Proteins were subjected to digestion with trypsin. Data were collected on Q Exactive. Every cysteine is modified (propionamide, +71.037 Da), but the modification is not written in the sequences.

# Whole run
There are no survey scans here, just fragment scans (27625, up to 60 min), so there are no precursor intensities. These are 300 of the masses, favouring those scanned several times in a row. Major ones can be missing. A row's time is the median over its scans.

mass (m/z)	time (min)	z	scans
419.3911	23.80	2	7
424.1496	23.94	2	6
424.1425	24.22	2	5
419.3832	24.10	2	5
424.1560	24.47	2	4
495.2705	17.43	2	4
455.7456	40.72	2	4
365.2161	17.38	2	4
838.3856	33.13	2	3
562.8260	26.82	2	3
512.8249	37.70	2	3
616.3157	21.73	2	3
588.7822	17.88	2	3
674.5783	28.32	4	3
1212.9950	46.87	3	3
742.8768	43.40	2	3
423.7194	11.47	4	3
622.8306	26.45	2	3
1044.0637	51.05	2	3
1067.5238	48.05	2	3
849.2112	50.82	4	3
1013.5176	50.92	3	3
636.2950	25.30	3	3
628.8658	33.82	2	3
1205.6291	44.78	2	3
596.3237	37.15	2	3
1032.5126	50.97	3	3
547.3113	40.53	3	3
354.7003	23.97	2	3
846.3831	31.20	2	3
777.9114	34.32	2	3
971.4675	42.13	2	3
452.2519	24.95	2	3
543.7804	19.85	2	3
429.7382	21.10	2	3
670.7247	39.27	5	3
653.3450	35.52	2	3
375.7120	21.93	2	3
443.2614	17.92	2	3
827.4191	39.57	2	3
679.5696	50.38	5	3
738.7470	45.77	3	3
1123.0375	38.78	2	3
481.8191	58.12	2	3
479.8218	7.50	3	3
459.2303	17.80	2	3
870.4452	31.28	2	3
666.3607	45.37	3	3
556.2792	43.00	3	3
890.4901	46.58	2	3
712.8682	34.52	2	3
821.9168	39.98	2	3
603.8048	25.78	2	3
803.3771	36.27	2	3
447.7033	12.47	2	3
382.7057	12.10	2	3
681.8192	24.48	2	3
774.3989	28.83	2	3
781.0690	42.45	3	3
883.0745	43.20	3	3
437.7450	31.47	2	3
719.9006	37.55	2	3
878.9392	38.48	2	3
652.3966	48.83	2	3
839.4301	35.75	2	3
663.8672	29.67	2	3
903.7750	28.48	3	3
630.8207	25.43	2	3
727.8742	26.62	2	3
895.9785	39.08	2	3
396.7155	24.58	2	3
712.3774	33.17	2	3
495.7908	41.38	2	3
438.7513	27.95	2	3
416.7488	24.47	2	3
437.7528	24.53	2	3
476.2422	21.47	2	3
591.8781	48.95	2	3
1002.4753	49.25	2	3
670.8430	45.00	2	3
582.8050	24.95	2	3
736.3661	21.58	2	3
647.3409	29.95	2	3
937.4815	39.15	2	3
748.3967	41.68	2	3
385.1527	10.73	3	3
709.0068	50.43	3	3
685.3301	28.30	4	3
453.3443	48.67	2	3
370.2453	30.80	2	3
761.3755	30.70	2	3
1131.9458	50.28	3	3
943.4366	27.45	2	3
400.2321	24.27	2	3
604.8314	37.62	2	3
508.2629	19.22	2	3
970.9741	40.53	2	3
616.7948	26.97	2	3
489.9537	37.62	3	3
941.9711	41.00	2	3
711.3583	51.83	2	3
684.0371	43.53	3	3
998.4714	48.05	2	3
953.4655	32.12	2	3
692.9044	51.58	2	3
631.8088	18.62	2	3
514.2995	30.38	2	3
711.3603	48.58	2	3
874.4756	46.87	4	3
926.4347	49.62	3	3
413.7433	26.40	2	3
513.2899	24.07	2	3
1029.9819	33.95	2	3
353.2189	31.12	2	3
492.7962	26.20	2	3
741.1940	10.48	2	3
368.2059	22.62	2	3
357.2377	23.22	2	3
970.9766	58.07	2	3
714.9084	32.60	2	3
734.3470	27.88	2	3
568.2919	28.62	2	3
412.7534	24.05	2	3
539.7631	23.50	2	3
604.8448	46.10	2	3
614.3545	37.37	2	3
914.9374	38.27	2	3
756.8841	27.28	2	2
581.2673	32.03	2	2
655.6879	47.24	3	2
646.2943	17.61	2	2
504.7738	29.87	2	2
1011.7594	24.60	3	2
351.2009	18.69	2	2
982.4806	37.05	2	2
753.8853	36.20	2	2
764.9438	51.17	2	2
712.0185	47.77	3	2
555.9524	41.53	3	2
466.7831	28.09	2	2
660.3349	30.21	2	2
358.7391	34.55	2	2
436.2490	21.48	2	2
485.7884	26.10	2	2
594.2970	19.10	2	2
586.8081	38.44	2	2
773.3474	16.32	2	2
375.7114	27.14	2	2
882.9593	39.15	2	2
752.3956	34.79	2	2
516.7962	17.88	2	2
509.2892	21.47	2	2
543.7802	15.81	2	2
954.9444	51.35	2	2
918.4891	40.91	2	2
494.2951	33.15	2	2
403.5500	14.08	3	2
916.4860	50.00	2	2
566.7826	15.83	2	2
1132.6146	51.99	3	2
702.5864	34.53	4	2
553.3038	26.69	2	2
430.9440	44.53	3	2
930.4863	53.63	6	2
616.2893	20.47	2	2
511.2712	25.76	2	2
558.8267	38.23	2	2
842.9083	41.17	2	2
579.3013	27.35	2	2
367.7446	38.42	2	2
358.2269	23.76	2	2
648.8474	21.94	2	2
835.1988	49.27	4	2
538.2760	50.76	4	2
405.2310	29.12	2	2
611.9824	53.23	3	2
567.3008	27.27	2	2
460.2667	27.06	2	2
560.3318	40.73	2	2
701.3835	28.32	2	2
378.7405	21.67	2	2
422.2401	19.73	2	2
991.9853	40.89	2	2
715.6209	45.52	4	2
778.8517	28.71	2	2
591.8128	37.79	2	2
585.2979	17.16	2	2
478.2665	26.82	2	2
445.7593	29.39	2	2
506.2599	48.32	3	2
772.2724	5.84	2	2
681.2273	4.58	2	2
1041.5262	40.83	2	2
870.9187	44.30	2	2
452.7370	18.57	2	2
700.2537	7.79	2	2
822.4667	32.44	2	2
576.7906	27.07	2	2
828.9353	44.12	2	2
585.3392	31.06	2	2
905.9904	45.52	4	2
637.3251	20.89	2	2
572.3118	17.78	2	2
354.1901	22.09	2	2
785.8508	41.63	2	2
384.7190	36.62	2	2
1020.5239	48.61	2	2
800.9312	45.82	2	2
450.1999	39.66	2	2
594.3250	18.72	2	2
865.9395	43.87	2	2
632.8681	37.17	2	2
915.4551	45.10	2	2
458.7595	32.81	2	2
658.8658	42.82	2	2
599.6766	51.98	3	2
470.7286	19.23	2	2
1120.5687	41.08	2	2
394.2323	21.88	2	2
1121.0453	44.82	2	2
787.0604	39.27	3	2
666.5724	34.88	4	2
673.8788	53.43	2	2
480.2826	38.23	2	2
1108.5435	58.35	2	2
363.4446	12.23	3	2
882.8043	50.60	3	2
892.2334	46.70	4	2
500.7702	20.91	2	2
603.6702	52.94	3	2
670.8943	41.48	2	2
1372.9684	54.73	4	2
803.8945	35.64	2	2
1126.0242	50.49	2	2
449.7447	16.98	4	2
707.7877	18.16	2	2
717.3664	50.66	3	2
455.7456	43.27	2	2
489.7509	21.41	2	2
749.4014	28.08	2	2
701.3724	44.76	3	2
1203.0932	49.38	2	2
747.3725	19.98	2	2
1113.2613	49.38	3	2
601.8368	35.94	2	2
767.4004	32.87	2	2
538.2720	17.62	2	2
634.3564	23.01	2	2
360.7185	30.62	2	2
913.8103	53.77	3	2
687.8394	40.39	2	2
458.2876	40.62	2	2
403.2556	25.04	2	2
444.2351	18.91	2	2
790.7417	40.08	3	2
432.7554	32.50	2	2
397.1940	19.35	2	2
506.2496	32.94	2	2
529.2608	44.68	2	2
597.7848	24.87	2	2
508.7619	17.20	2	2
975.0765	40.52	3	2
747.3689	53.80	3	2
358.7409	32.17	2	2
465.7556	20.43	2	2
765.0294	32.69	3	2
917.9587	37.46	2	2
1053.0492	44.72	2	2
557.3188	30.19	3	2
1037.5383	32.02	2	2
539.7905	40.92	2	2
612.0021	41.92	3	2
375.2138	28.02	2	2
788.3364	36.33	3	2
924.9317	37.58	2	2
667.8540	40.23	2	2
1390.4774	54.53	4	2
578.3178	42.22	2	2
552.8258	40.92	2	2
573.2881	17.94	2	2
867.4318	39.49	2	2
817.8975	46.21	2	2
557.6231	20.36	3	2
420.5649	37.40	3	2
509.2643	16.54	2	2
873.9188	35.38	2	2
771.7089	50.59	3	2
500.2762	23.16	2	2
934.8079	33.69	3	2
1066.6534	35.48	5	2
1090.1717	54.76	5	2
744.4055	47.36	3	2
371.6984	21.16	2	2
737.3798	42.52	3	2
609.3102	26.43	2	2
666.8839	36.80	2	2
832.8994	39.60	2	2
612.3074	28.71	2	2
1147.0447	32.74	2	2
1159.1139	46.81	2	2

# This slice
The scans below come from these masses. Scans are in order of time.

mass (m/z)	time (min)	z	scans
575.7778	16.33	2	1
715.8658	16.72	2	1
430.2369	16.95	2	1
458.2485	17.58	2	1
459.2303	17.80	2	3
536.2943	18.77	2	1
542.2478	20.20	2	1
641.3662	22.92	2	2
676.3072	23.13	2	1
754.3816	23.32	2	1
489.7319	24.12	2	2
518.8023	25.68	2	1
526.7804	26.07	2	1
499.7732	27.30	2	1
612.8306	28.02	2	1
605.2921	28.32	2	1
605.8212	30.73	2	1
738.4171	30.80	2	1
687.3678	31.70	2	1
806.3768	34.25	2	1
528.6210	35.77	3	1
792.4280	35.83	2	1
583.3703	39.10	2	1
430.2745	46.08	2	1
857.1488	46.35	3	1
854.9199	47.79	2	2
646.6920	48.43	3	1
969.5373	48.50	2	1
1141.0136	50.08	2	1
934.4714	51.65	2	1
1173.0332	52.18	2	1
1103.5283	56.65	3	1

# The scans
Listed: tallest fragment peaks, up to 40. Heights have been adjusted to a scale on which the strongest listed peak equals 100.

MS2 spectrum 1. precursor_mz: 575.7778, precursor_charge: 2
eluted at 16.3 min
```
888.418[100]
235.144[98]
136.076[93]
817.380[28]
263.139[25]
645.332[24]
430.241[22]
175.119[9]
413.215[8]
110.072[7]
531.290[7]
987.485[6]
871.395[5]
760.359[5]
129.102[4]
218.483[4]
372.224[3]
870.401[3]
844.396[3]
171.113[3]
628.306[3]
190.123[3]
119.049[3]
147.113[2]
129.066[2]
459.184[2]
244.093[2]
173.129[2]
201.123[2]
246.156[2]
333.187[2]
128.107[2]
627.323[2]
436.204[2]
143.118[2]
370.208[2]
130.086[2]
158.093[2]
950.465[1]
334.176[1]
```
Likeliest peptide: YVAGDNTPSAR - near certain, 99%
Annotated peaks: 175.119 -> y1 +R, 246.156 -> y2 +A, 333.187 -> y3 +S, 430.241 -> y4 +P, 531.290 -> y5 +T, 645.332 -> y6 +N, 760.359 -> y7 +D, 817.380 -> y8 +G, 888.418 -> y9 +A, 987.485 -> y10 +V, 263.139 -> b2 +YV, 334.176 -> b3 +A, 158.093 -> y1-17, 413.215 -> y4-17, 627.323 -> y6-18, 628.306 -> y6-17, 870.401 -> y9-18, 871.395 -> y9-17, 436.204 -> y9-17^2, 235.144 -> a2, 129.066 -> int. AG, 143.118 -> int. VA-28, 171.113 -> int. VA, 244.093 -> int. AGD, 136.076 -> imm(Y)

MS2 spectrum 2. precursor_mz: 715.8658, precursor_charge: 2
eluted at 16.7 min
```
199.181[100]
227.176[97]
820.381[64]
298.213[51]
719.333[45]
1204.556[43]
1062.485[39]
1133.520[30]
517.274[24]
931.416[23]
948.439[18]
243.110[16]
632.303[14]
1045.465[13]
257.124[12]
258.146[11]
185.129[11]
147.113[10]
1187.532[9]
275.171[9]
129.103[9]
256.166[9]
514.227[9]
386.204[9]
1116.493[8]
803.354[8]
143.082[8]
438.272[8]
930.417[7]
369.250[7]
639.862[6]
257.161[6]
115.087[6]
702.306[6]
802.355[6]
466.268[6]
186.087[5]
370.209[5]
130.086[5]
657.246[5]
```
Likeliest peptide: LLAANQTSDNQQK - near certain, 99%
Annotated peaks: 147.113 -> y1 +K, 275.171 -> y2 +Q, 517.274 -> y4 +NQ, 632.303 -> y5 +D, 719.333 -> y6 +S, 820.381 -> y7 +T, 948.439 -> y8 +Q, 1062.485 -> y9 +N, 1133.520 -> y10 +A, 1204.556 -> y11 +A, 227.176 -> b2 +LL, 298.213 -> b3 +A, 369.250 -> b4 +A, 129.103 -> y1-18, 130.086 -> y1-17, 257.161 -> y2-18, 258.146 -> y2-17, 386.204 -> y3-17, 702.306 -> y6-17, 803.354 -> y7-17, 931.416 -> y8-17, 1045.465 -> y9-17, 1116.493 -> y10-17, 1187.532 -> y11-17, 466.268 -> b5-17, 199.181 -> a2, 115.087 -> int. AA-28, 143.082 -> int. AA, 185.129 -> int. LA, 186.087 -> int. AN, 243.110 -> int. NQ, 256.166 -> int. LAA, 257.124 -> int. QQ, 370.209 -> int. LAAN

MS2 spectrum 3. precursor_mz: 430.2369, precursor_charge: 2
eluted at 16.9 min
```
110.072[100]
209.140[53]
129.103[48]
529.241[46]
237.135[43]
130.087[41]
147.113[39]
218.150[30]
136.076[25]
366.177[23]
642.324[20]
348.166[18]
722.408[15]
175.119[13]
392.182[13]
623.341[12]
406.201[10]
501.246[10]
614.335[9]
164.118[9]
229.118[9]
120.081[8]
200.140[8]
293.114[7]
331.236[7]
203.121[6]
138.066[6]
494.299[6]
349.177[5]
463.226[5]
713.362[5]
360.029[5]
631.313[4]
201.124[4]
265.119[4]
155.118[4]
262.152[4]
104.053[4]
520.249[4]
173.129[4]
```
Likeliest peptide: HVEYLAK - near certain, 99%
Annotated peaks: 147.113 -> y1 +K, 218.150 -> y2 +A, 331.236 -> y3 +L, 494.299 -> y4 +Y, 623.341 -> y5 +E, 722.408 -> y6 +V, 237.135 -> b2 +HV, 366.177 -> b3 +E, 529.241 -> b4 +Y, 642.324 -> b5 +L, 713.362 -> b6 +A, 129.103 -> y1-18, 130.087 -> y1-17, 200.140 -> y2-18, 201.124 -> y2-17, 348.166 -> b3-18, 209.140 -> a2, 501.246 -> a4, 614.335 -> a5, 229.118 -> int. VE, 265.119 -> int. EY-28, 293.114 -> int. EY, 392.182 -> int. VEY, 406.201 -> int. EYL, 110.072 -> imm(H), 136.076 -> imm(Y)

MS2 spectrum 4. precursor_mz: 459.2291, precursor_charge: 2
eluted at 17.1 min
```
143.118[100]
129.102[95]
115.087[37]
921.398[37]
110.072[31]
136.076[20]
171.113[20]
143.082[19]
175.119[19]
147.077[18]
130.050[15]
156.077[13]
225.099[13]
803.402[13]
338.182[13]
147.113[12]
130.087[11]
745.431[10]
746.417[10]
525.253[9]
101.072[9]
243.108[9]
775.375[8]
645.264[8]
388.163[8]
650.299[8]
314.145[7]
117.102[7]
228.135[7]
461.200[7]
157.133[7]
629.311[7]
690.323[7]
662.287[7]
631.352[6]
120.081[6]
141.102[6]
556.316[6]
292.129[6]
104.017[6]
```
Likeliest peptide: not identified

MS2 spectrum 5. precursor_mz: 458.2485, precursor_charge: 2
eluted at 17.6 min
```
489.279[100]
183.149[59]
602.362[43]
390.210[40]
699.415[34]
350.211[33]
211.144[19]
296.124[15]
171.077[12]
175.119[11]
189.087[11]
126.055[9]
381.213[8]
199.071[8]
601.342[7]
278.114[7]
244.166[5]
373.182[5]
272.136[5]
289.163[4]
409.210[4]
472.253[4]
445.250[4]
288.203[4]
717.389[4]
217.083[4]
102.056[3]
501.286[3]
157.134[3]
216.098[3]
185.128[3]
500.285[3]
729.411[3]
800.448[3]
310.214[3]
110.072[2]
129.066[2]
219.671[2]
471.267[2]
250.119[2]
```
Likeliest peptide: ESPIVTNR - near certain, 98%
Annotated peaks: 175.119 -> y1 +R, 289.163 -> y2 +N, 390.210 -> y3 +T, 489.279 -> y4 +V, 602.362 -> y5 +I, 699.415 -> y6 +P, 350.211 -> y6^2, 217.083 -> b2 +ES, 272.136 -> y2-17, 373.182 -> y3-17, 471.267 -> y4-18, 472.253 -> y4-17, 199.071 -> b2-18, 296.124 -> b3-18, 409.210 -> b4-18, 102.056 -> a1, 189.087 -> a2, 183.149 -> int. PI-28, 211.144 -> int. PI, 216.098 -> int. TN, 310.214 -> int. PIV

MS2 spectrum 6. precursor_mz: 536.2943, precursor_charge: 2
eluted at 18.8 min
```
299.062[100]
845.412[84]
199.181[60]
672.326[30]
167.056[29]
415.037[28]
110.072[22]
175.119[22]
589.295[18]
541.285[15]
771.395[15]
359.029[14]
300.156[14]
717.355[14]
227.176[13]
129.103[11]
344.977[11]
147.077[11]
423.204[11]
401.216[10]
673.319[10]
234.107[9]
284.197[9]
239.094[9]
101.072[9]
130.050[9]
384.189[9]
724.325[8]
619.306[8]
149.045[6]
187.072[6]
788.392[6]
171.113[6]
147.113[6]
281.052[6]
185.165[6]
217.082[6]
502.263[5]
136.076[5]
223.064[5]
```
Likeliest peptide: LIGAQSTPER - near certain, 99%
Annotated peaks: 175.119 -> y1 +R, 401.216 -> y3 +PE, 502.263 -> y4 +T, 589.295 -> y5 +S, 717.355 -> y6 +Q, 788.392 -> y7 +A, 845.412 -> y8 +G, 227.176 -> b2 +LI, 284.197 -> b3 +G, 384.189 -> y3-17, 199.181 -> a2, 101.072 -> imm(Q)
Looks chimeric with: ADLVMTQHR [z=2] - 187.072 -> b2, 300.156 -> b3, 541.285 -> y4, 672.326 -> y5, 771.395 -> y6

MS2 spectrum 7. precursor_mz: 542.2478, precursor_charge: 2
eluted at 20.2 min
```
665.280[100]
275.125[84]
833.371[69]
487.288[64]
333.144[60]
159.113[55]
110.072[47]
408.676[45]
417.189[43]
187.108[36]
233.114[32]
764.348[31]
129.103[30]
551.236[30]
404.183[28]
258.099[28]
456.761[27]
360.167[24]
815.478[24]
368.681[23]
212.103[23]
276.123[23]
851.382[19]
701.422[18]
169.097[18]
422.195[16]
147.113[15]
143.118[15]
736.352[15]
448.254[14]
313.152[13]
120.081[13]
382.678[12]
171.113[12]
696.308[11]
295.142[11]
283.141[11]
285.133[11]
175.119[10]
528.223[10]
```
Likeliest peptide: HHFENVSVD - near certain, 99%
Annotated peaks: 233.114 -> y2 +VD, 275.125 -> b2 +HH, 422.195 -> b3 +F, 551.236 -> b4 +E, 276.123 -> b4^2, 665.280 -> b5 +N, 333.144 -> b5^2, 764.348 -> b6 +V, 382.678 -> b6^2, 851.382 -> b7 +S, 404.183 -> b3-18, 833.371 -> b7-18, 417.189 -> b7-18^2, 736.352 -> a6, 159.113 -> int. VS-28, 169.097 -> int. VS-18, 187.108 -> int. VS, 285.133 -> int. HF, 528.223 -> int. HFEN, 110.072 -> imm(H), 120.081 -> imm(F)

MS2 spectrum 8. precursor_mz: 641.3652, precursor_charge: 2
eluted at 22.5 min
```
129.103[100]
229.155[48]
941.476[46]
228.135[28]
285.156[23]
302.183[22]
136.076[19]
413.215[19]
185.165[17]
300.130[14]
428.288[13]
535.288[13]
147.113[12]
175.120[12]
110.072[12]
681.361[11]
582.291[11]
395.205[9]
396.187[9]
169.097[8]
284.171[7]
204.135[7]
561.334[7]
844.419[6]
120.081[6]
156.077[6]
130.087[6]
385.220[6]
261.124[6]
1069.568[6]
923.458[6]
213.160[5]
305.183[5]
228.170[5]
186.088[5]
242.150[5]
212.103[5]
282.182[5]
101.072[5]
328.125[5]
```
Likeliest peptide: LVKPYVGGYTGK - near certain, 99%
Annotated peaks: 147.113 -> y1 +K, 204.135 -> y2 +G, 305.183 -> y3 +T, 582.291 -> y6 +GGY, 681.361 -> y7 +V, 844.419 -> y8 +Y, 941.476 -> y9 +P, 1069.568 -> y10 +K, 535.288 -> y10^2, 213.160 -> b2 +LV, 129.103 -> y1-18, 130.087 -> y1-17, 923.458 -> y9-18, 185.165 -> a2, 136.076 -> imm(Y)

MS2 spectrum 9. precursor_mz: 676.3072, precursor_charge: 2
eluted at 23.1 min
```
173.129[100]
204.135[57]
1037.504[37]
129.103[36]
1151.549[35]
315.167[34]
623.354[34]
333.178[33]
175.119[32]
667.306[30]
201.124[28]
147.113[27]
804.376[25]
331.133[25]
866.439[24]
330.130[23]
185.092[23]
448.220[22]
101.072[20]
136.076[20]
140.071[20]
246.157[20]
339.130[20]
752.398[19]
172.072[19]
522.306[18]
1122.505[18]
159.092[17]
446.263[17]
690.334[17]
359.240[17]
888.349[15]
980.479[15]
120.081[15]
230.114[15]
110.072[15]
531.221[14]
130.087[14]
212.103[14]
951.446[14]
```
Likeliest peptide: QTGNFNDEIEGK - near certain, 99%
Annotated peaks: 147.113 -> y1 +K, 204.135 -> y2 +G, 333.178 -> y3 +E, 446.263 -> y4 +I, 690.334 -> y6 +DE, 804.376 -> y7 +N, 951.446 -> y8 +F, 1122.505 -> y10 +GN, 230.114 -> b2 +QT, 129.103 -> y1-18, 130.087 -> y1-17, 315.167 -> y3-18, 212.103 -> b2-18, 531.221 -> b5-17, 888.349 -> b8-18, 101.072 -> a1, 667.306 -> precursor-18^2, 120.081 -> imm(F)

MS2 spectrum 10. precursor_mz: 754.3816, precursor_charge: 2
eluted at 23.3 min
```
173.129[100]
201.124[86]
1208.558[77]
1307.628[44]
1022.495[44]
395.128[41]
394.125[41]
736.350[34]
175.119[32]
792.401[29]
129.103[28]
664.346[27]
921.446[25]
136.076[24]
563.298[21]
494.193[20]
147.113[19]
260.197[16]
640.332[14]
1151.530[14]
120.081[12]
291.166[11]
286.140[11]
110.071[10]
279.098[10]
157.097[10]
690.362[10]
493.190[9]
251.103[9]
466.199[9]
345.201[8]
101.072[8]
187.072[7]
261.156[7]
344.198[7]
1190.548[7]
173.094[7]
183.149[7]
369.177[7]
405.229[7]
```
Likeliest peptide: TVVGETEQTGTMVR - very likely, 90%
Annotated peaks: 175.119 -> y1 +R, 405.229 -> y3 +MV, 563.298 -> y5 +GT, 664.346 -> y6 +T, 792.401 -> y7 +Q, 921.446 -> y8 +E, 1022.495 -> y9 +T, 1151.530 -> y10 +E, 1208.558 -> y11 +G, 1307.628 -> y12 +V, 201.124 -> b2 +TV, 1190.548 -> y11-18, 173.129 -> a2, 129.103 -> int. VG-28, 157.097 -> int. VG, 187.072 -> int. GE, 286.140 -> int. VGE, 101.072 -> imm(Q)

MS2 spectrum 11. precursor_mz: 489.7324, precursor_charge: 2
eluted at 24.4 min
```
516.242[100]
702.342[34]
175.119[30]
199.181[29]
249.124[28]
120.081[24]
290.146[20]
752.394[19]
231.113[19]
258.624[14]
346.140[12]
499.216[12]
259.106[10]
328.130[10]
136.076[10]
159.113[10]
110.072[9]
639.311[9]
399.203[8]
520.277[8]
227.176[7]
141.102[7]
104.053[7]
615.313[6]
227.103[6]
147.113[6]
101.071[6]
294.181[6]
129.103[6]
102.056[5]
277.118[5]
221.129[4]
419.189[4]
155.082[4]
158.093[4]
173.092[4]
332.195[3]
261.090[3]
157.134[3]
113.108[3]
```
Likeliest peptide: EFSVPEDR - near certain, 99%
Annotated peaks: 175.119 -> y1 +R, 290.146 -> y2 +D, 419.189 -> y3 +E, 516.242 -> y4 +P, 258.624 -> y4^2, 615.313 -> y5 +V, 702.342 -> y6 +S, 277.118 -> b2 +EF, 158.093 -> y1-17, 499.216 -> y4-17, 259.106 -> b2-18, 346.140 -> b3-18, 102.056 -> a1, 249.124 -> a2, 227.103 -> int. PE, 120.081 -> imm(F)

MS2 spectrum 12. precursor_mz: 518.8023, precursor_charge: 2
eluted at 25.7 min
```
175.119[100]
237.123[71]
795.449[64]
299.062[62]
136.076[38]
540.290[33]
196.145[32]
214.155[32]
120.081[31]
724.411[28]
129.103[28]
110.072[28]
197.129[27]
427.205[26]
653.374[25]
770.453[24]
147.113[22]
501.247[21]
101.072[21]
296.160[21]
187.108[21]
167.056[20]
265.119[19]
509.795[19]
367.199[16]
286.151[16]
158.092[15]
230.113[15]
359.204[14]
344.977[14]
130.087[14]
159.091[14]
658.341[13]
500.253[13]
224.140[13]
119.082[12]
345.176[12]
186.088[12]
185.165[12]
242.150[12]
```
Likeliest peptide: QLAALLHDR - near certain, 99%
Annotated peaks: 175.119 -> y1 +R, 427.205 -> y3 +HD, 540.290 -> y4 +L, 653.374 -> y5 +L, 724.411 -> y6 +A, 795.449 -> y7 +A, 242.150 -> b2 +QL, 158.092 -> y1-17, 224.140 -> b2-18, 296.160 -> b3-17, 367.199 -> b4-17, 101.072 -> a1, 214.155 -> a2, 509.795 -> precursor-18^2, 110.072 -> imm(H)

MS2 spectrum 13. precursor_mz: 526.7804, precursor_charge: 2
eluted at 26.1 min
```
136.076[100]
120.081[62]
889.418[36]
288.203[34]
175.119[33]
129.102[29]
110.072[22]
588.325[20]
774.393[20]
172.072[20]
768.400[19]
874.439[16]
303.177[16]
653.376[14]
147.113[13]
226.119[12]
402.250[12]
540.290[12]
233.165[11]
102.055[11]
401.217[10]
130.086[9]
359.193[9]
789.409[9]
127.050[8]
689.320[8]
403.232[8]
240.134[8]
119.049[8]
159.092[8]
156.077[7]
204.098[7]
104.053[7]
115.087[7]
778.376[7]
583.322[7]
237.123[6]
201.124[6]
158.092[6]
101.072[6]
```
Likeliest peptide: GNIDLHDLR - near certain, 99%
Annotated peaks: 175.119 -> y1 +R, 288.203 -> y2 +L, 403.232 -> y3 +D, 540.290 -> y4 +H, 653.376 -> y5 +L, 768.400 -> y6 +D, 172.072 -> b2 +GN, 158.092 -> y1-17, 110.072 -> imm(H)

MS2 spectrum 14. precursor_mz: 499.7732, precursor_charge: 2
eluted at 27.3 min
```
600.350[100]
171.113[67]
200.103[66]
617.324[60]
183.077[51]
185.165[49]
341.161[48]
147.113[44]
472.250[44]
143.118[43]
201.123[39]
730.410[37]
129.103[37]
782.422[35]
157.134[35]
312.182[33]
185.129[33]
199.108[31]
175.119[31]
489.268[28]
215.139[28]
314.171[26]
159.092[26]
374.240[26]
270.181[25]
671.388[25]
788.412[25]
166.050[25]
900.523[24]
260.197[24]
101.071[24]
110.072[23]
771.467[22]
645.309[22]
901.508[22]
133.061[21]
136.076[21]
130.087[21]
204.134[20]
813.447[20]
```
Likeliest peptide: AQQAPGWLK - near certain, 99%
Annotated peaks: 147.113 -> y1 +K, 260.197 -> y2 +L, 600.350 -> y5 +PGW, 671.388 -> y6 +A, 200.103 -> b2 +AQ, 129.103 -> y1-18, 130.087 -> y1-17, 782.422 -> y7-17, 183.077 -> b2-17, 341.161 -> int. PGW, 101.071 -> imm(Q), 159.092 -> imm(W)

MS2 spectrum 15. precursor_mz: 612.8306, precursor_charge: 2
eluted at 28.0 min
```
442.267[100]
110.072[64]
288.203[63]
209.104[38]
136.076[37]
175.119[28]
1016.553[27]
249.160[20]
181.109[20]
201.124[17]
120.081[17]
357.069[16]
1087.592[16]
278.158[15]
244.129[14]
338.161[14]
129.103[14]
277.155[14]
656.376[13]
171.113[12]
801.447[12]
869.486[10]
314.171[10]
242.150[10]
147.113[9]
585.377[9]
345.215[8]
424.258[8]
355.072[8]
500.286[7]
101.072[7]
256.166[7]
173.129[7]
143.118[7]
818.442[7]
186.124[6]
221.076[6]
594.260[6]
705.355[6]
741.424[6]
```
Likeliest peptide: HAFQQLPDIR - near certain, 99%
Annotated peaks: 175.119 -> y1 +R, 288.203 -> y2 +I, 500.286 -> y4 +PD, 741.424 -> y6 +QL, 869.486 -> y7 +Q, 1016.553 -> y8 +F, 1087.592 -> y9 +A, 209.104 -> b2 +HA, 338.161 -> b3-18, 181.109 -> a2, 242.150 -> int. QL, 101.072 -> imm(Q), 110.072 -> imm(H), 120.081 -> imm(F)

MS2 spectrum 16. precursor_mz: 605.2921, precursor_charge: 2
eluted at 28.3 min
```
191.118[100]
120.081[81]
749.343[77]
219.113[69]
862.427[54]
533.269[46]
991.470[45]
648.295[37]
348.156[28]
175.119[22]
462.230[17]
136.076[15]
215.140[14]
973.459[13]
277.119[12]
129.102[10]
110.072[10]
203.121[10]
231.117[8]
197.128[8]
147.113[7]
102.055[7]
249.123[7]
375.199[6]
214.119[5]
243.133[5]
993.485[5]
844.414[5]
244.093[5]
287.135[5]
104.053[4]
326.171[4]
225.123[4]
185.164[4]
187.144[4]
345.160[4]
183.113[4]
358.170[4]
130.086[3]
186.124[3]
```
Likeliest peptide: AFELTDASAER - near certain, 99%
Annotated peaks: 175.119 -> y1 +R, 375.199 -> y3 +AE, 462.230 -> y4 +S, 533.269 -> y5 +A, 648.295 -> y6 +D, 749.343 -> y7 +T, 862.427 -> y8 +L, 991.470 -> y9 +E, 219.113 -> b2 +AF, 348.156 -> b3 +E, 287.135 -> y2-17, 358.170 -> y3-17, 844.414 -> y8-18, 973.459 -> y9-18, 191.118 -> a2, 187.144 -> int. LT-28, 197.128 -> int. LT-18, 215.140 -> int. LT, 225.123 -> int. EL-18, 243.133 -> int. EL, 249.123 -> int. FE-28, 277.119 -> int. FE, 102.055 -> imm(E), 120.081 -> imm(F)

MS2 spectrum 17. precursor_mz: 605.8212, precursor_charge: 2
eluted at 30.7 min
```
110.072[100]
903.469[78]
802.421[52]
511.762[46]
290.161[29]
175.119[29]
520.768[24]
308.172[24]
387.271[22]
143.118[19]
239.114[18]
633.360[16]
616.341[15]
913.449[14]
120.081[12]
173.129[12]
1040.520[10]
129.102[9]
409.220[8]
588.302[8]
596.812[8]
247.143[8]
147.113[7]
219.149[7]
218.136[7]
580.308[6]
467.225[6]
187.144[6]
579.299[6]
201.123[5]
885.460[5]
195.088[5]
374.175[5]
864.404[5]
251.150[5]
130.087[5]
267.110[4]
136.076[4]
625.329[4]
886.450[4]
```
Likeliest peptide: GIHTWNDLVR - near certain, 99%
Annotated peaks: 175.119 -> y1 +R, 387.271 -> y3 +LV, 616.341 -> y5 +ND, 802.421 -> y6 +W, 903.469 -> y7 +T, 1040.520 -> y8 +H, 520.768 -> y8^2, 308.172 -> b3 +GIH, 409.220 -> b4 +T, 885.460 -> y7-18, 886.450 -> y7-17, 511.762 -> y8-18^2, 290.161 -> b3-18, 143.118 -> a2, 596.812 -> precursor-18^2, 239.114 -> int. HT, 251.150 -> int. IH, 110.072 -> imm(H)

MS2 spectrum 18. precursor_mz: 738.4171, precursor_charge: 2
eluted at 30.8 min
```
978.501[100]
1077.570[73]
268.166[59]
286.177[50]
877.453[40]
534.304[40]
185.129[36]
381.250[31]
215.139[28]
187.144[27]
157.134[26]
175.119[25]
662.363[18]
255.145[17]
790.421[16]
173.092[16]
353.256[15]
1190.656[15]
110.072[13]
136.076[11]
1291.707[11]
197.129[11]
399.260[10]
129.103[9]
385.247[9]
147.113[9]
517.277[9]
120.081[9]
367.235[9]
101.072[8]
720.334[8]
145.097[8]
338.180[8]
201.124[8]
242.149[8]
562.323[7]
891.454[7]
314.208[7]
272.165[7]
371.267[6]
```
Likeliest peptide: ALTIVTSQQPVYR - near certain, 99%
Annotated peaks: 175.119 -> y1 +R, 338.180 -> y2 +Y, 534.304 -> y4 +PV, 662.363 -> y5 +Q, 790.421 -> y6 +Q, 877.453 -> y7 +S, 978.501 -> y8 +T, 1077.570 -> y9 +V, 1190.656 -> y10 +I, 1291.707 -> y11 +T, 185.129 -> b2 +AL, 286.177 -> b3 +T, 399.260 -> b4 +I, 517.277 -> y4-17, 268.166 -> b3-18, 381.250 -> b4-18, 157.134 -> a2, 371.267 -> a4, 187.144 -> int. LT-28, 197.129 -> int. PV, 201.124 -> int. VT, 215.139 -> int. LT, 314.208 -> int. TIV, 101.072 -> imm(Q), 136.076 -> imm(Y)

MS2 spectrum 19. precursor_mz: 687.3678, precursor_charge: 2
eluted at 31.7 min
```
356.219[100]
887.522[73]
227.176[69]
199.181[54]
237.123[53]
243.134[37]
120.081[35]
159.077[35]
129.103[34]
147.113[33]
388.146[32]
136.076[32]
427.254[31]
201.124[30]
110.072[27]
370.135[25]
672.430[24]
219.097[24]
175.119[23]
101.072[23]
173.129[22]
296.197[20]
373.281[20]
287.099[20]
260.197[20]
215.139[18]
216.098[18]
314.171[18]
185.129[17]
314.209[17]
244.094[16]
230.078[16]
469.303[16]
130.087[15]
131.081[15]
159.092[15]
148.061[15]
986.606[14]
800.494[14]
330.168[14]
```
Likeliest peptide: TGGGDVSQAEVLLK - near certain, 99%
Annotated peaks: 147.113 -> y1 +K, 260.197 -> y2 +L, 373.281 -> y3 +L, 672.430 -> y6 +AEV, 800.494 -> y7 +Q, 887.522 -> y8 +S, 159.077 -> b2 +TG, 216.098 -> b3 +G, 388.146 -> b5 +GD, 129.103 -> y1-18, 130.087 -> y1-17, 370.135 -> b5-18, 131.081 -> a2, 230.078 -> int. GGD, 287.099 -> int. GGGD, 101.072 -> imm(Q)

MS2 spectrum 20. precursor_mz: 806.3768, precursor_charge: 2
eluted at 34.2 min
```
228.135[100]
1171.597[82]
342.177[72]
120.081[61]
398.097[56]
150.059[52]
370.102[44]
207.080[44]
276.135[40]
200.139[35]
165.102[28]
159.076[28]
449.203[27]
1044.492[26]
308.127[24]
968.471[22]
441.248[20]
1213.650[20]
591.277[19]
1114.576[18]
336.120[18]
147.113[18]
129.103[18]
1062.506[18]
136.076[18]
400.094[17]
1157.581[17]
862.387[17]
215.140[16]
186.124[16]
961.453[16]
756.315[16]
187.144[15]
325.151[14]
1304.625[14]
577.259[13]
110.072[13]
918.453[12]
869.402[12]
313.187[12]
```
Likeliest peptide: FQYGQHTVTIETGM - near certain, 99%
Annotated peaks: 150.059 -> y1 +M, 207.080 -> y2 +G, 308.127 -> y3 +T, 276.135 -> b2 +FQ, 862.387 -> b7, 961.453 -> b8 +V, 1062.506 -> b9 +T, 1304.625 -> b11 +IE, 1044.492 -> b9-18, 1157.581 -> b10-18, 110.072 -> imm(H), 120.081 -> imm(F), 136.076 -> imm(Y)

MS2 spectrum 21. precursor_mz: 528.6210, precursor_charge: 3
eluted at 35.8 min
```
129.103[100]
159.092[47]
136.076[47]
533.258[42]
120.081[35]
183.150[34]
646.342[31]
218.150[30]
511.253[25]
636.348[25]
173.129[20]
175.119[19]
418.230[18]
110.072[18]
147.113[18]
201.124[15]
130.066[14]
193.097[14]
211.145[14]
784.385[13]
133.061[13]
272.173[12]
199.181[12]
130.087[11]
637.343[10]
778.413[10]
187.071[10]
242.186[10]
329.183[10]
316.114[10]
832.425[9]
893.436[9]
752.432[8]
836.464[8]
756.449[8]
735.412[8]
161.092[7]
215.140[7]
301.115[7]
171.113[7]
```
Likeliest peptide: LKPIGQDWLDAEAK - near certain, 99%
Annotated peaks: 147.113 -> y1 +K, 218.150 -> y2 +A, 418.230 -> y4 +AE, 533.258 -> y5 +D, 646.342 -> y6 +L, 832.425 -> y7 +W, 242.186 -> b2 +LK, 752.432 -> b7, 129.103 -> y1-18, 130.087 -> y1-17, 201.124 -> y2-17, 329.183 -> y3-18, 735.412 -> b7-17, 301.115 -> int. GQD, 316.114 -> int. DAE, 511.253 -> int. PIGQD, 159.092 -> imm(W)

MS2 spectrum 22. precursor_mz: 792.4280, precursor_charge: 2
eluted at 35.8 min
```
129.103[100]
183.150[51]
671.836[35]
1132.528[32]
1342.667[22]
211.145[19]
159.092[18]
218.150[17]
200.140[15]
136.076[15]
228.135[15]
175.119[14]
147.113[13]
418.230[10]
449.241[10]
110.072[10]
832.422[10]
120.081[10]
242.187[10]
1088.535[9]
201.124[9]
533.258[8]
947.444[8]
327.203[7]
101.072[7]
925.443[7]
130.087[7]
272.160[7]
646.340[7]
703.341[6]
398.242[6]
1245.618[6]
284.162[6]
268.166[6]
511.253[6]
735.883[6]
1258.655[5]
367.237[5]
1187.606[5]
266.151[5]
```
Same neutral mass as scan 21, in a different charge state and at about the same time. Shared peaks include scan 21's b2, y1, y2, y4, y5, y6 and y7.
Likeliest peptide: LKPIGQDWLDAEAK - near certain, 99%
Annotated peaks: 147.113 -> y1 +K, 218.150 -> y2 +A, 418.230 -> y4 +AE, 533.258 -> y5 +D, 646.340 -> y6 +L, 832.422 -> y7 +W, 947.444 -> y8 +D, 1132.528 -> y10 +GQ, 1245.618 -> y11 +I, 1342.667 -> y12 +P, 671.836 -> y12^2, 735.883 -> y13^2 +K, 242.187 -> b2 +LK, 129.103 -> y1-18, 130.087 -> y1-17, 200.140 -> y2-18, 201.124 -> y2-17, 268.166 -> int. PIG, 511.253 -> int. PIGQD, 101.072 -> imm(Q), 159.092 -> imm(W)

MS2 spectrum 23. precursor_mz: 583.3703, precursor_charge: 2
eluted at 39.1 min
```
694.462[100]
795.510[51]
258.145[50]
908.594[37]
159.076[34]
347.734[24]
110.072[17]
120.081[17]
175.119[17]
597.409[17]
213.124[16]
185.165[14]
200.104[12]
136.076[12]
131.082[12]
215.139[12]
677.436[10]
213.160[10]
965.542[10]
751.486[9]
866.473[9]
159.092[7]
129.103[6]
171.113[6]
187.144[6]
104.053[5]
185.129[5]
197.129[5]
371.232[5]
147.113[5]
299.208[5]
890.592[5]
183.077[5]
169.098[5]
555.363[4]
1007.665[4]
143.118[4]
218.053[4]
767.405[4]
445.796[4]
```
Likeliest peptide: SAVLTPPVILR - near certain, 99%
Annotated peaks: 175.119 -> y1 +R, 597.409 -> y5, 299.208 -> y5^2, 694.462 -> y6 +P, 347.734 -> y6^2, 795.510 -> y7 +T, 908.594 -> y8 +L, 1007.665 -> y9 +V, 159.076 -> b2 +SA, 258.145 -> b3 +V, 371.232 -> b4 +L, 677.436 -> y6-17, 890.592 -> y8-18, 445.796 -> y8-18^2, 131.082 -> a2, 143.118 -> int. AV-28, 171.113 -> int. AV, 185.165 -> int. VL-28, 187.144 -> int. LT-28, 197.129 -> int. PV, 213.160 -> int. VL, 215.139 -> int. LT

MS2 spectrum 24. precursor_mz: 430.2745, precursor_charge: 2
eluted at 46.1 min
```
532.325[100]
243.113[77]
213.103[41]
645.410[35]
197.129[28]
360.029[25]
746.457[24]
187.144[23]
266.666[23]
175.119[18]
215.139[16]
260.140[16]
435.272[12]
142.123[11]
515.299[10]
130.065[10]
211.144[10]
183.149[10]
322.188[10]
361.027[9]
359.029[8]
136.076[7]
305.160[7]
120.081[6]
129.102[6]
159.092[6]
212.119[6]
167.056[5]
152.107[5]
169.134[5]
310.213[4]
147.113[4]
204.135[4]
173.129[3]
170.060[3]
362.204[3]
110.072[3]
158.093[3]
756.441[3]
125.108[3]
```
Likeliest peptide: LTLPLFR - near certain, 98%
Annotated peaks: 175.119 -> y1 +R, 322.188 -> y2 +F, 435.272 -> y3 +L, 532.325 -> y4 +P, 266.666 -> y4^2, 645.410 -> y5 +L, 746.457 -> y6 +T, 215.139 -> b2 +LT, 158.093 -> y1-17, 305.160 -> y2-17, 515.299 -> y4-17, 197.129 -> b2-18, 310.213 -> b3-18, 187.144 -> a2, 183.149 -> int. LP-28, 211.144 -> int. LP, 120.081 -> imm(F)

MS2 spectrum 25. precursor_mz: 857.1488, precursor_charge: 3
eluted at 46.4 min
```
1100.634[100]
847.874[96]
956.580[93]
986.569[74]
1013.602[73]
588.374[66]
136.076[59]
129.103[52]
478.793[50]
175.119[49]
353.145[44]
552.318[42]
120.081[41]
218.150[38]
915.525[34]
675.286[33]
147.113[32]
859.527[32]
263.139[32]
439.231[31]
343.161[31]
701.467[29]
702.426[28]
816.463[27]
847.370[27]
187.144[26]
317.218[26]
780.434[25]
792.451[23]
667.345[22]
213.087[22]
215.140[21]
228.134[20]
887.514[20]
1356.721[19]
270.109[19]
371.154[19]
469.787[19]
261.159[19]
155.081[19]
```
Likeliest peptide: VKVDFINVAPDGTLSGPGTIGTIVAK - near certain, 99%
Annotated peaks: 147.113 -> y1 +K, 218.150 -> y2 +A, 317.218 -> y3 +V, 588.374 -> y6 +GTI, 859.527 -> y9 +GTI, 956.580 -> y10 +P, 478.793 -> y10^2, 1013.602 -> y11 +G, 1100.634 -> y12 +S, 702.426 -> b6, 816.463 -> b7 +N, 915.525 -> b8 +V, 986.569 -> b9 +A, 1356.721 -> b13, 129.103 -> y1-18, 469.787 -> y10-18^2, 155.081 -> int. GP, 187.144 -> int. TL-28, 213.087 -> int. PD, 215.140 -> int. TL, 228.134 -> int. IN, 261.159 -> int. FI, 270.109 -> int. PDG, 371.154 -> int. PDGT, 120.081 -> imm(F)

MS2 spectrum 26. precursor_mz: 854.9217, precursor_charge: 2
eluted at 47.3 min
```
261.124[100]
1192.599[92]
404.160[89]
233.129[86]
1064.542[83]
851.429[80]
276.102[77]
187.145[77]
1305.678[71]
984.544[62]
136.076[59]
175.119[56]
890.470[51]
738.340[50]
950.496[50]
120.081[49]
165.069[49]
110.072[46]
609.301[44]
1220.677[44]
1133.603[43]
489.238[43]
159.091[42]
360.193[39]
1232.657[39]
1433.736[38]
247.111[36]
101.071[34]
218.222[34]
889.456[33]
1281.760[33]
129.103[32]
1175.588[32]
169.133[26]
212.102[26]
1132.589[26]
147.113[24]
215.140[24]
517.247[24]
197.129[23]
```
Likeliest peptide: M[+15.9949]QQLQNVIESAFER - near certain, 99%
Annotated peaks: 175.119 -> y1 +R, 609.301 -> y5, 738.340 -> y6 +E, 851.429 -> y7 +I, 950.496 -> y8 +V, 1064.542 -> y9 +N, 1192.599 -> y10 +Q, 1305.678 -> y11 +L, 1433.736 -> y12 +Q, 276.102 -> b2 +M[+15.9949]Q, 404.160 -> b3 +Q, 517.247 -> b4 +L, 212.102 -> b2-64, 101.071 -> imm(Q), 120.081 -> imm(F)

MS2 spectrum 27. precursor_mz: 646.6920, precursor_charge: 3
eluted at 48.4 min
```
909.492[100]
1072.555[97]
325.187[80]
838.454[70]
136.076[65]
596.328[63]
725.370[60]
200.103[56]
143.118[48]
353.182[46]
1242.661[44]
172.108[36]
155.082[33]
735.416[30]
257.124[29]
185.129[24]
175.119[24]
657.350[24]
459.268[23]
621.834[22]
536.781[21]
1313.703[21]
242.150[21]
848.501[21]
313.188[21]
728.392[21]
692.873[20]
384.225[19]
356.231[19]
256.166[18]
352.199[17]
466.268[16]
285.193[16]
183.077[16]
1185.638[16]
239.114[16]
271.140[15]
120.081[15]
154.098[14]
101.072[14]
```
Likeliest peptide: QAGILAAAGLYALEHNVAR - near certain, 99%
Annotated peaks: 175.119 -> y1 +R, 459.268 -> y4 +NVA, 596.328 -> y5 +H, 725.370 -> y6 +E, 838.454 -> y7 +L, 909.492 -> y8 +A, 1072.555 -> y9 +Y, 536.781 -> y9^2, 1185.638 -> y10 +L, 1242.661 -> y11 +G, 621.834 -> y11^2, 1313.703 -> y12 +A, 657.350 -> y12^2, 692.873 -> y13^2 +A, 728.392 -> y14^2 +A, 200.103 -> b2 +QA, 257.124 -> b3 +G, 183.077 -> b2-17, 239.114 -> b3-18, 352.199 -> b4-18, 353.182 -> b4-17, 466.268 -> b5-17, 735.416 -> b9-18, 848.501 -> b10-18, 101.072 -> a1, 172.108 -> a2, 185.129 -> int. LA, 242.150 -> int. AGI, 256.166 -> int. LAA, 271.140 -> int. AAAG, 313.188 -> int. AAGL, 136.076 -> imm(Y)

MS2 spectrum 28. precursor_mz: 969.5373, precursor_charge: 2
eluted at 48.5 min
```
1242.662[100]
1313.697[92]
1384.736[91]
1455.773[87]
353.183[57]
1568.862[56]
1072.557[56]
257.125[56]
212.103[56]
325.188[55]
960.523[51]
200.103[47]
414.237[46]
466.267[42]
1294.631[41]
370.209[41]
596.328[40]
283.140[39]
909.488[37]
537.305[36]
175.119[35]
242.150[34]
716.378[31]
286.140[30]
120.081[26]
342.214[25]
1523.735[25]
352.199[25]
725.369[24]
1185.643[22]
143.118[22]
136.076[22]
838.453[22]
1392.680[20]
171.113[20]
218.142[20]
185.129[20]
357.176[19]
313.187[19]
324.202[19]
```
The same neutral mass as scan 27, in a different charge state and at about the same time. Recurring here: that scan's y5, y6, y7, y8, y9, y10, y11 and y12.
Likeliest peptide: QAGILAAAGLYALEHNVAR - near certain, 99%
Annotated peaks: 175.119 -> y1 +R, 596.328 -> y5, 725.369 -> y6 +E, 838.453 -> y7 +L, 909.488 -> y8 +A, 1072.557 -> y9 +Y, 1185.643 -> y10 +L, 1242.662 -> y11 +G, 1313.697 -> y12 +A, 1384.736 -> y13 +A, 1455.773 -> y14 +A, 1568.862 -> y15 +L, 200.103 -> b2 +QA, 257.125 -> b3 +G, 370.209 -> b4 +I, 352.199 -> b4-18, 353.183 -> b4-17, 466.267 -> b5-17, 537.305 -> b6-17, 342.214 -> a4, 960.523 -> precursor-18^2, 143.118 -> int. GI-28, 171.113 -> int. GI, 185.129 -> int. LA, 242.150 -> int. AGI, 313.187 -> int. AAGL, 136.076 -> imm(Y)

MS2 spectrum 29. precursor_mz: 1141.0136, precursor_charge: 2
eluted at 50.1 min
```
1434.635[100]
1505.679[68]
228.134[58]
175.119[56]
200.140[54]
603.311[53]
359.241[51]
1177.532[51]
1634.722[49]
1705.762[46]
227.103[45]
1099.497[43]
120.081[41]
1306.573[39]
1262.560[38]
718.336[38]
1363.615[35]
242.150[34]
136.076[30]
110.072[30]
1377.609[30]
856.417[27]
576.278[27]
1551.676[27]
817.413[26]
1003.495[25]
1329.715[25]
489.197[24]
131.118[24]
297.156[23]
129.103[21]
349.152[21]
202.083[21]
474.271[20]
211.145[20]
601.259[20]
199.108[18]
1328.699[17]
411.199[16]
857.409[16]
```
Likeliest peptide: NLSNFAEAGAECWVDEDLAR - near certain, 99%
Annotated peaks: 175.119 -> y1 +R, 359.241 -> y3 +LA, 474.271 -> y4 +D, 603.311 -> y5 +E, 718.336 -> y6 +D, 817.413 -> y7 +V, 1003.495 -> y8 +W, 1177.532 -> y9 +C, 1306.573 -> y10 +E, 1377.609 -> y11 +A, 1434.635 -> y12 +G, 1505.679 -> y13 +A, 1634.722 -> y14 +E, 1705.762 -> y15 +A, 228.134 -> b2 +NL, 576.278 -> b5 +SNF, 297.156 -> b3-18, 411.199 -> b4-18, 200.140 -> a2, 202.083 -> int. SN, 349.152 -> int. SNF, 120.081 -> imm(F)

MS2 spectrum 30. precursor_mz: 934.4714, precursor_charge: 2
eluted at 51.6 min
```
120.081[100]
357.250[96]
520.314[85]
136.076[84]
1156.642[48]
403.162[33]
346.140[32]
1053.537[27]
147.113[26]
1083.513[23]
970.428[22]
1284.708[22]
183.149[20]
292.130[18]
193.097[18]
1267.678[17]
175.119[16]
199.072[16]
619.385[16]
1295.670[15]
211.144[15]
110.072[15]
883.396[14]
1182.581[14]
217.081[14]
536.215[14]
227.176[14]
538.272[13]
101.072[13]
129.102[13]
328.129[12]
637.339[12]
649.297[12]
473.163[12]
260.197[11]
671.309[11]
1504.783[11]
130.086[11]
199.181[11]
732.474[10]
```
Likeliest peptide: ESFGYQGGYFLVYPIK - near certain, 99%
Annotated peaks: 147.113 -> y1 +K, 260.197 -> y2 +I, 357.250 -> y3 +P, 520.314 -> y4 +Y, 619.385 -> y5 +V, 732.474 -> y6 +L, 1156.642 -> y10, 1284.708 -> y11 +Q, 1504.783 -> y13 +GY, 217.081 -> b2 +ES, 129.102 -> y1-18, 130.086 -> y1-17, 1267.678 -> y11-17, 199.072 -> b2-18, 346.140 -> b3-18, 403.162 -> b4-18, 183.149 -> int. PI-28, 211.144 -> int. PI, 292.130 -> int. YQ, 101.072 -> imm(Q), 120.081 -> imm(F), 136.076 -> imm(Y)
Looks chimeric with: DNQDVLVLSPDSDFFR [z=2] - 175.119 -> y1, 473.163 -> b4, 883.396 -> y7, 970.428 -> y8, 1083.513 -> y9, 1182.581 -> y10, 1295.670 -> y11

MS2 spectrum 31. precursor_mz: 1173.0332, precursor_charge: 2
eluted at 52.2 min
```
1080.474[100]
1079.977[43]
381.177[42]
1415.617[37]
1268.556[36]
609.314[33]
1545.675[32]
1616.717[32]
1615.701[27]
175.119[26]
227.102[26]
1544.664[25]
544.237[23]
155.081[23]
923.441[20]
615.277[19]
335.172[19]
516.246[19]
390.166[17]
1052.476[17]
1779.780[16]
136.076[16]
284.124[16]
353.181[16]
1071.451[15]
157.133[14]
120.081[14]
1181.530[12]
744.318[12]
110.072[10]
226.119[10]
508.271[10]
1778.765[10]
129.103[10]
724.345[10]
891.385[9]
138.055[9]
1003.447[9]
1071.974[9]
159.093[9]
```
Likeliest peptide: ALPGPEYAEFSEEAQDTFWR at M+2 - near certain, 99%
Annotated peaks: 175.119 -> y1 +R, 508.271 -> y3 +FW, 609.314 -> y4 +T, 724.345 -> y5 +D, 923.441 -> y7 +AQ, 1052.476 -> y8 +E, 1181.530 -> y9 +E, 1268.556 -> y10 +S, 1415.617 -> y11 +F, 1544.664 -> y12 +E, 1615.701 -> y13 +A, 1778.765 -> y14 +Y, 1079.977 -> y18^2, 1071.451 -> y18-17^2, 157.133 -> a2, 155.081 -> int. PG, 227.102 -> int. PE, 284.124 -> int. GPE, 381.177 -> int. PGPE, 390.166 -> int. PEY, 544.237 -> int. PGPEY, 615.277 -> int. PGPEYA, 120.081 -> imm(F), 136.076 -> imm(Y), 159.093 -> imm(W), 1080.474 -> y18^2 isotope, 1545.675 -> y12 isotope, 1616.717 -> y13 isotope, 1779.780 -> y14 isotope

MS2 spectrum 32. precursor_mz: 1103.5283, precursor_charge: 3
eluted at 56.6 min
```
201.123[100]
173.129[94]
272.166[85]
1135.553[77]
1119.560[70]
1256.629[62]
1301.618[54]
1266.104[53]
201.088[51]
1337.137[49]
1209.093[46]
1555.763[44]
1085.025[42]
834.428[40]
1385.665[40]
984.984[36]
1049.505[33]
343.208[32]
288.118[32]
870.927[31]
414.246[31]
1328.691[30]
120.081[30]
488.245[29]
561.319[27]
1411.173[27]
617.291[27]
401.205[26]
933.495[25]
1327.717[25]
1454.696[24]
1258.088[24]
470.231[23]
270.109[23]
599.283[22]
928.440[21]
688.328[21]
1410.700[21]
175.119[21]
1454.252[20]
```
Likeliest peptide: SLAESFAANFTAELDNAGLEHGEVSWFAAPR at M+1 - near certain, 99%
Annotated peaks: 175.119 -> y1 +R, 343.208 -> y3 +AP, 414.246 -> y4 +A, 561.319 -> y5 +F, 834.428 -> y7 +SW, 933.495 -> y8 +V, 1119.560 -> y10 +GE, 1256.629 -> y11 +H, 1385.665 -> y12 +E, 1555.763 -> y14 +GL, 870.927 -> y16^2 +NA, 928.440 -> y17^2 +D, 984.984 -> y18^2 +L, 1049.505 -> y19^2 +E, 1085.025 -> y20^2 +A, 1135.553 -> y21^2 +T, 1209.093 -> y22^2 +F, 1266.104 -> y23^2 +N, 1301.618 -> y24^2 +A, 1337.137 -> y25^2 +A, 201.123 -> b2 +SL, 401.205 -> b4 +AE, 470.231 -> b5-18, 617.291 -> b6-18, 688.328 -> b7-18, 173.129 -> a2, 201.088 -> int. AE, 270.109 -> int. AES-18, 288.118 -> int. AES, 120.081 -> imm(F)

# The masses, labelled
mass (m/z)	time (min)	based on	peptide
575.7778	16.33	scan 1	YVAGDNTPSAR
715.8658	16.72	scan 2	LLAANQTSDNQQK
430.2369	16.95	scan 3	HVEYLAK
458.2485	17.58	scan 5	ESPIVTNR
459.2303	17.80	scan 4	unknown
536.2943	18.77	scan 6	LIGAQSTPER
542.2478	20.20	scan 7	HHFENVSVD
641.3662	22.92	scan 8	LVKPYVGGYTGK
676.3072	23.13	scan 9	QTGNFNDEIEGK
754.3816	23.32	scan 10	TVVGETEQTGTMVR
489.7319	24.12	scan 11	EFSVPEDR
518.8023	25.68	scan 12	QLAALLHDR
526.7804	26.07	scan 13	GNIDLHDLR
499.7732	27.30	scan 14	AQQAPGWLK
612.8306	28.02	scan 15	HAFQQLPDIR
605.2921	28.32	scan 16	AFELTDASAER
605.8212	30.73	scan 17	GIHTWNDLVR
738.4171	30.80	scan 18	ALTIVTSQQPVYR
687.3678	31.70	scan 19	TGGGDVSQAEVLLK
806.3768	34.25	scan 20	FQYGQHTVTIETGM
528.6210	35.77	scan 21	LKPIGQDWLDAEAK
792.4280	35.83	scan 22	LKPIGQDWLDAEAK
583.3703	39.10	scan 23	SAVLTPPVILR
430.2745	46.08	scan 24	LTLPLFR
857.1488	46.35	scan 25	VKVDFINVAPDGTLSGPGTIGTIVAK
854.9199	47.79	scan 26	M[+15.9949]QQLQNVIESAFER
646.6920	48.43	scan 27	QAGILAAAGLYALEHNVAR
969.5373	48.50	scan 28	QAGILAAAGLYALEHNVAR
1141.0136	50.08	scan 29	NLSNFAEAGAECWVDEDLAR
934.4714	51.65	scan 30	ESFGYQGGYFLVYPIK
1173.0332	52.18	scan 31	ALPGPEYAEFSEEAQDTFWR at M+2
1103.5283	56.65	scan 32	SLAESFAANFTAELDNAGLEHGEVSWFAAPR at M+1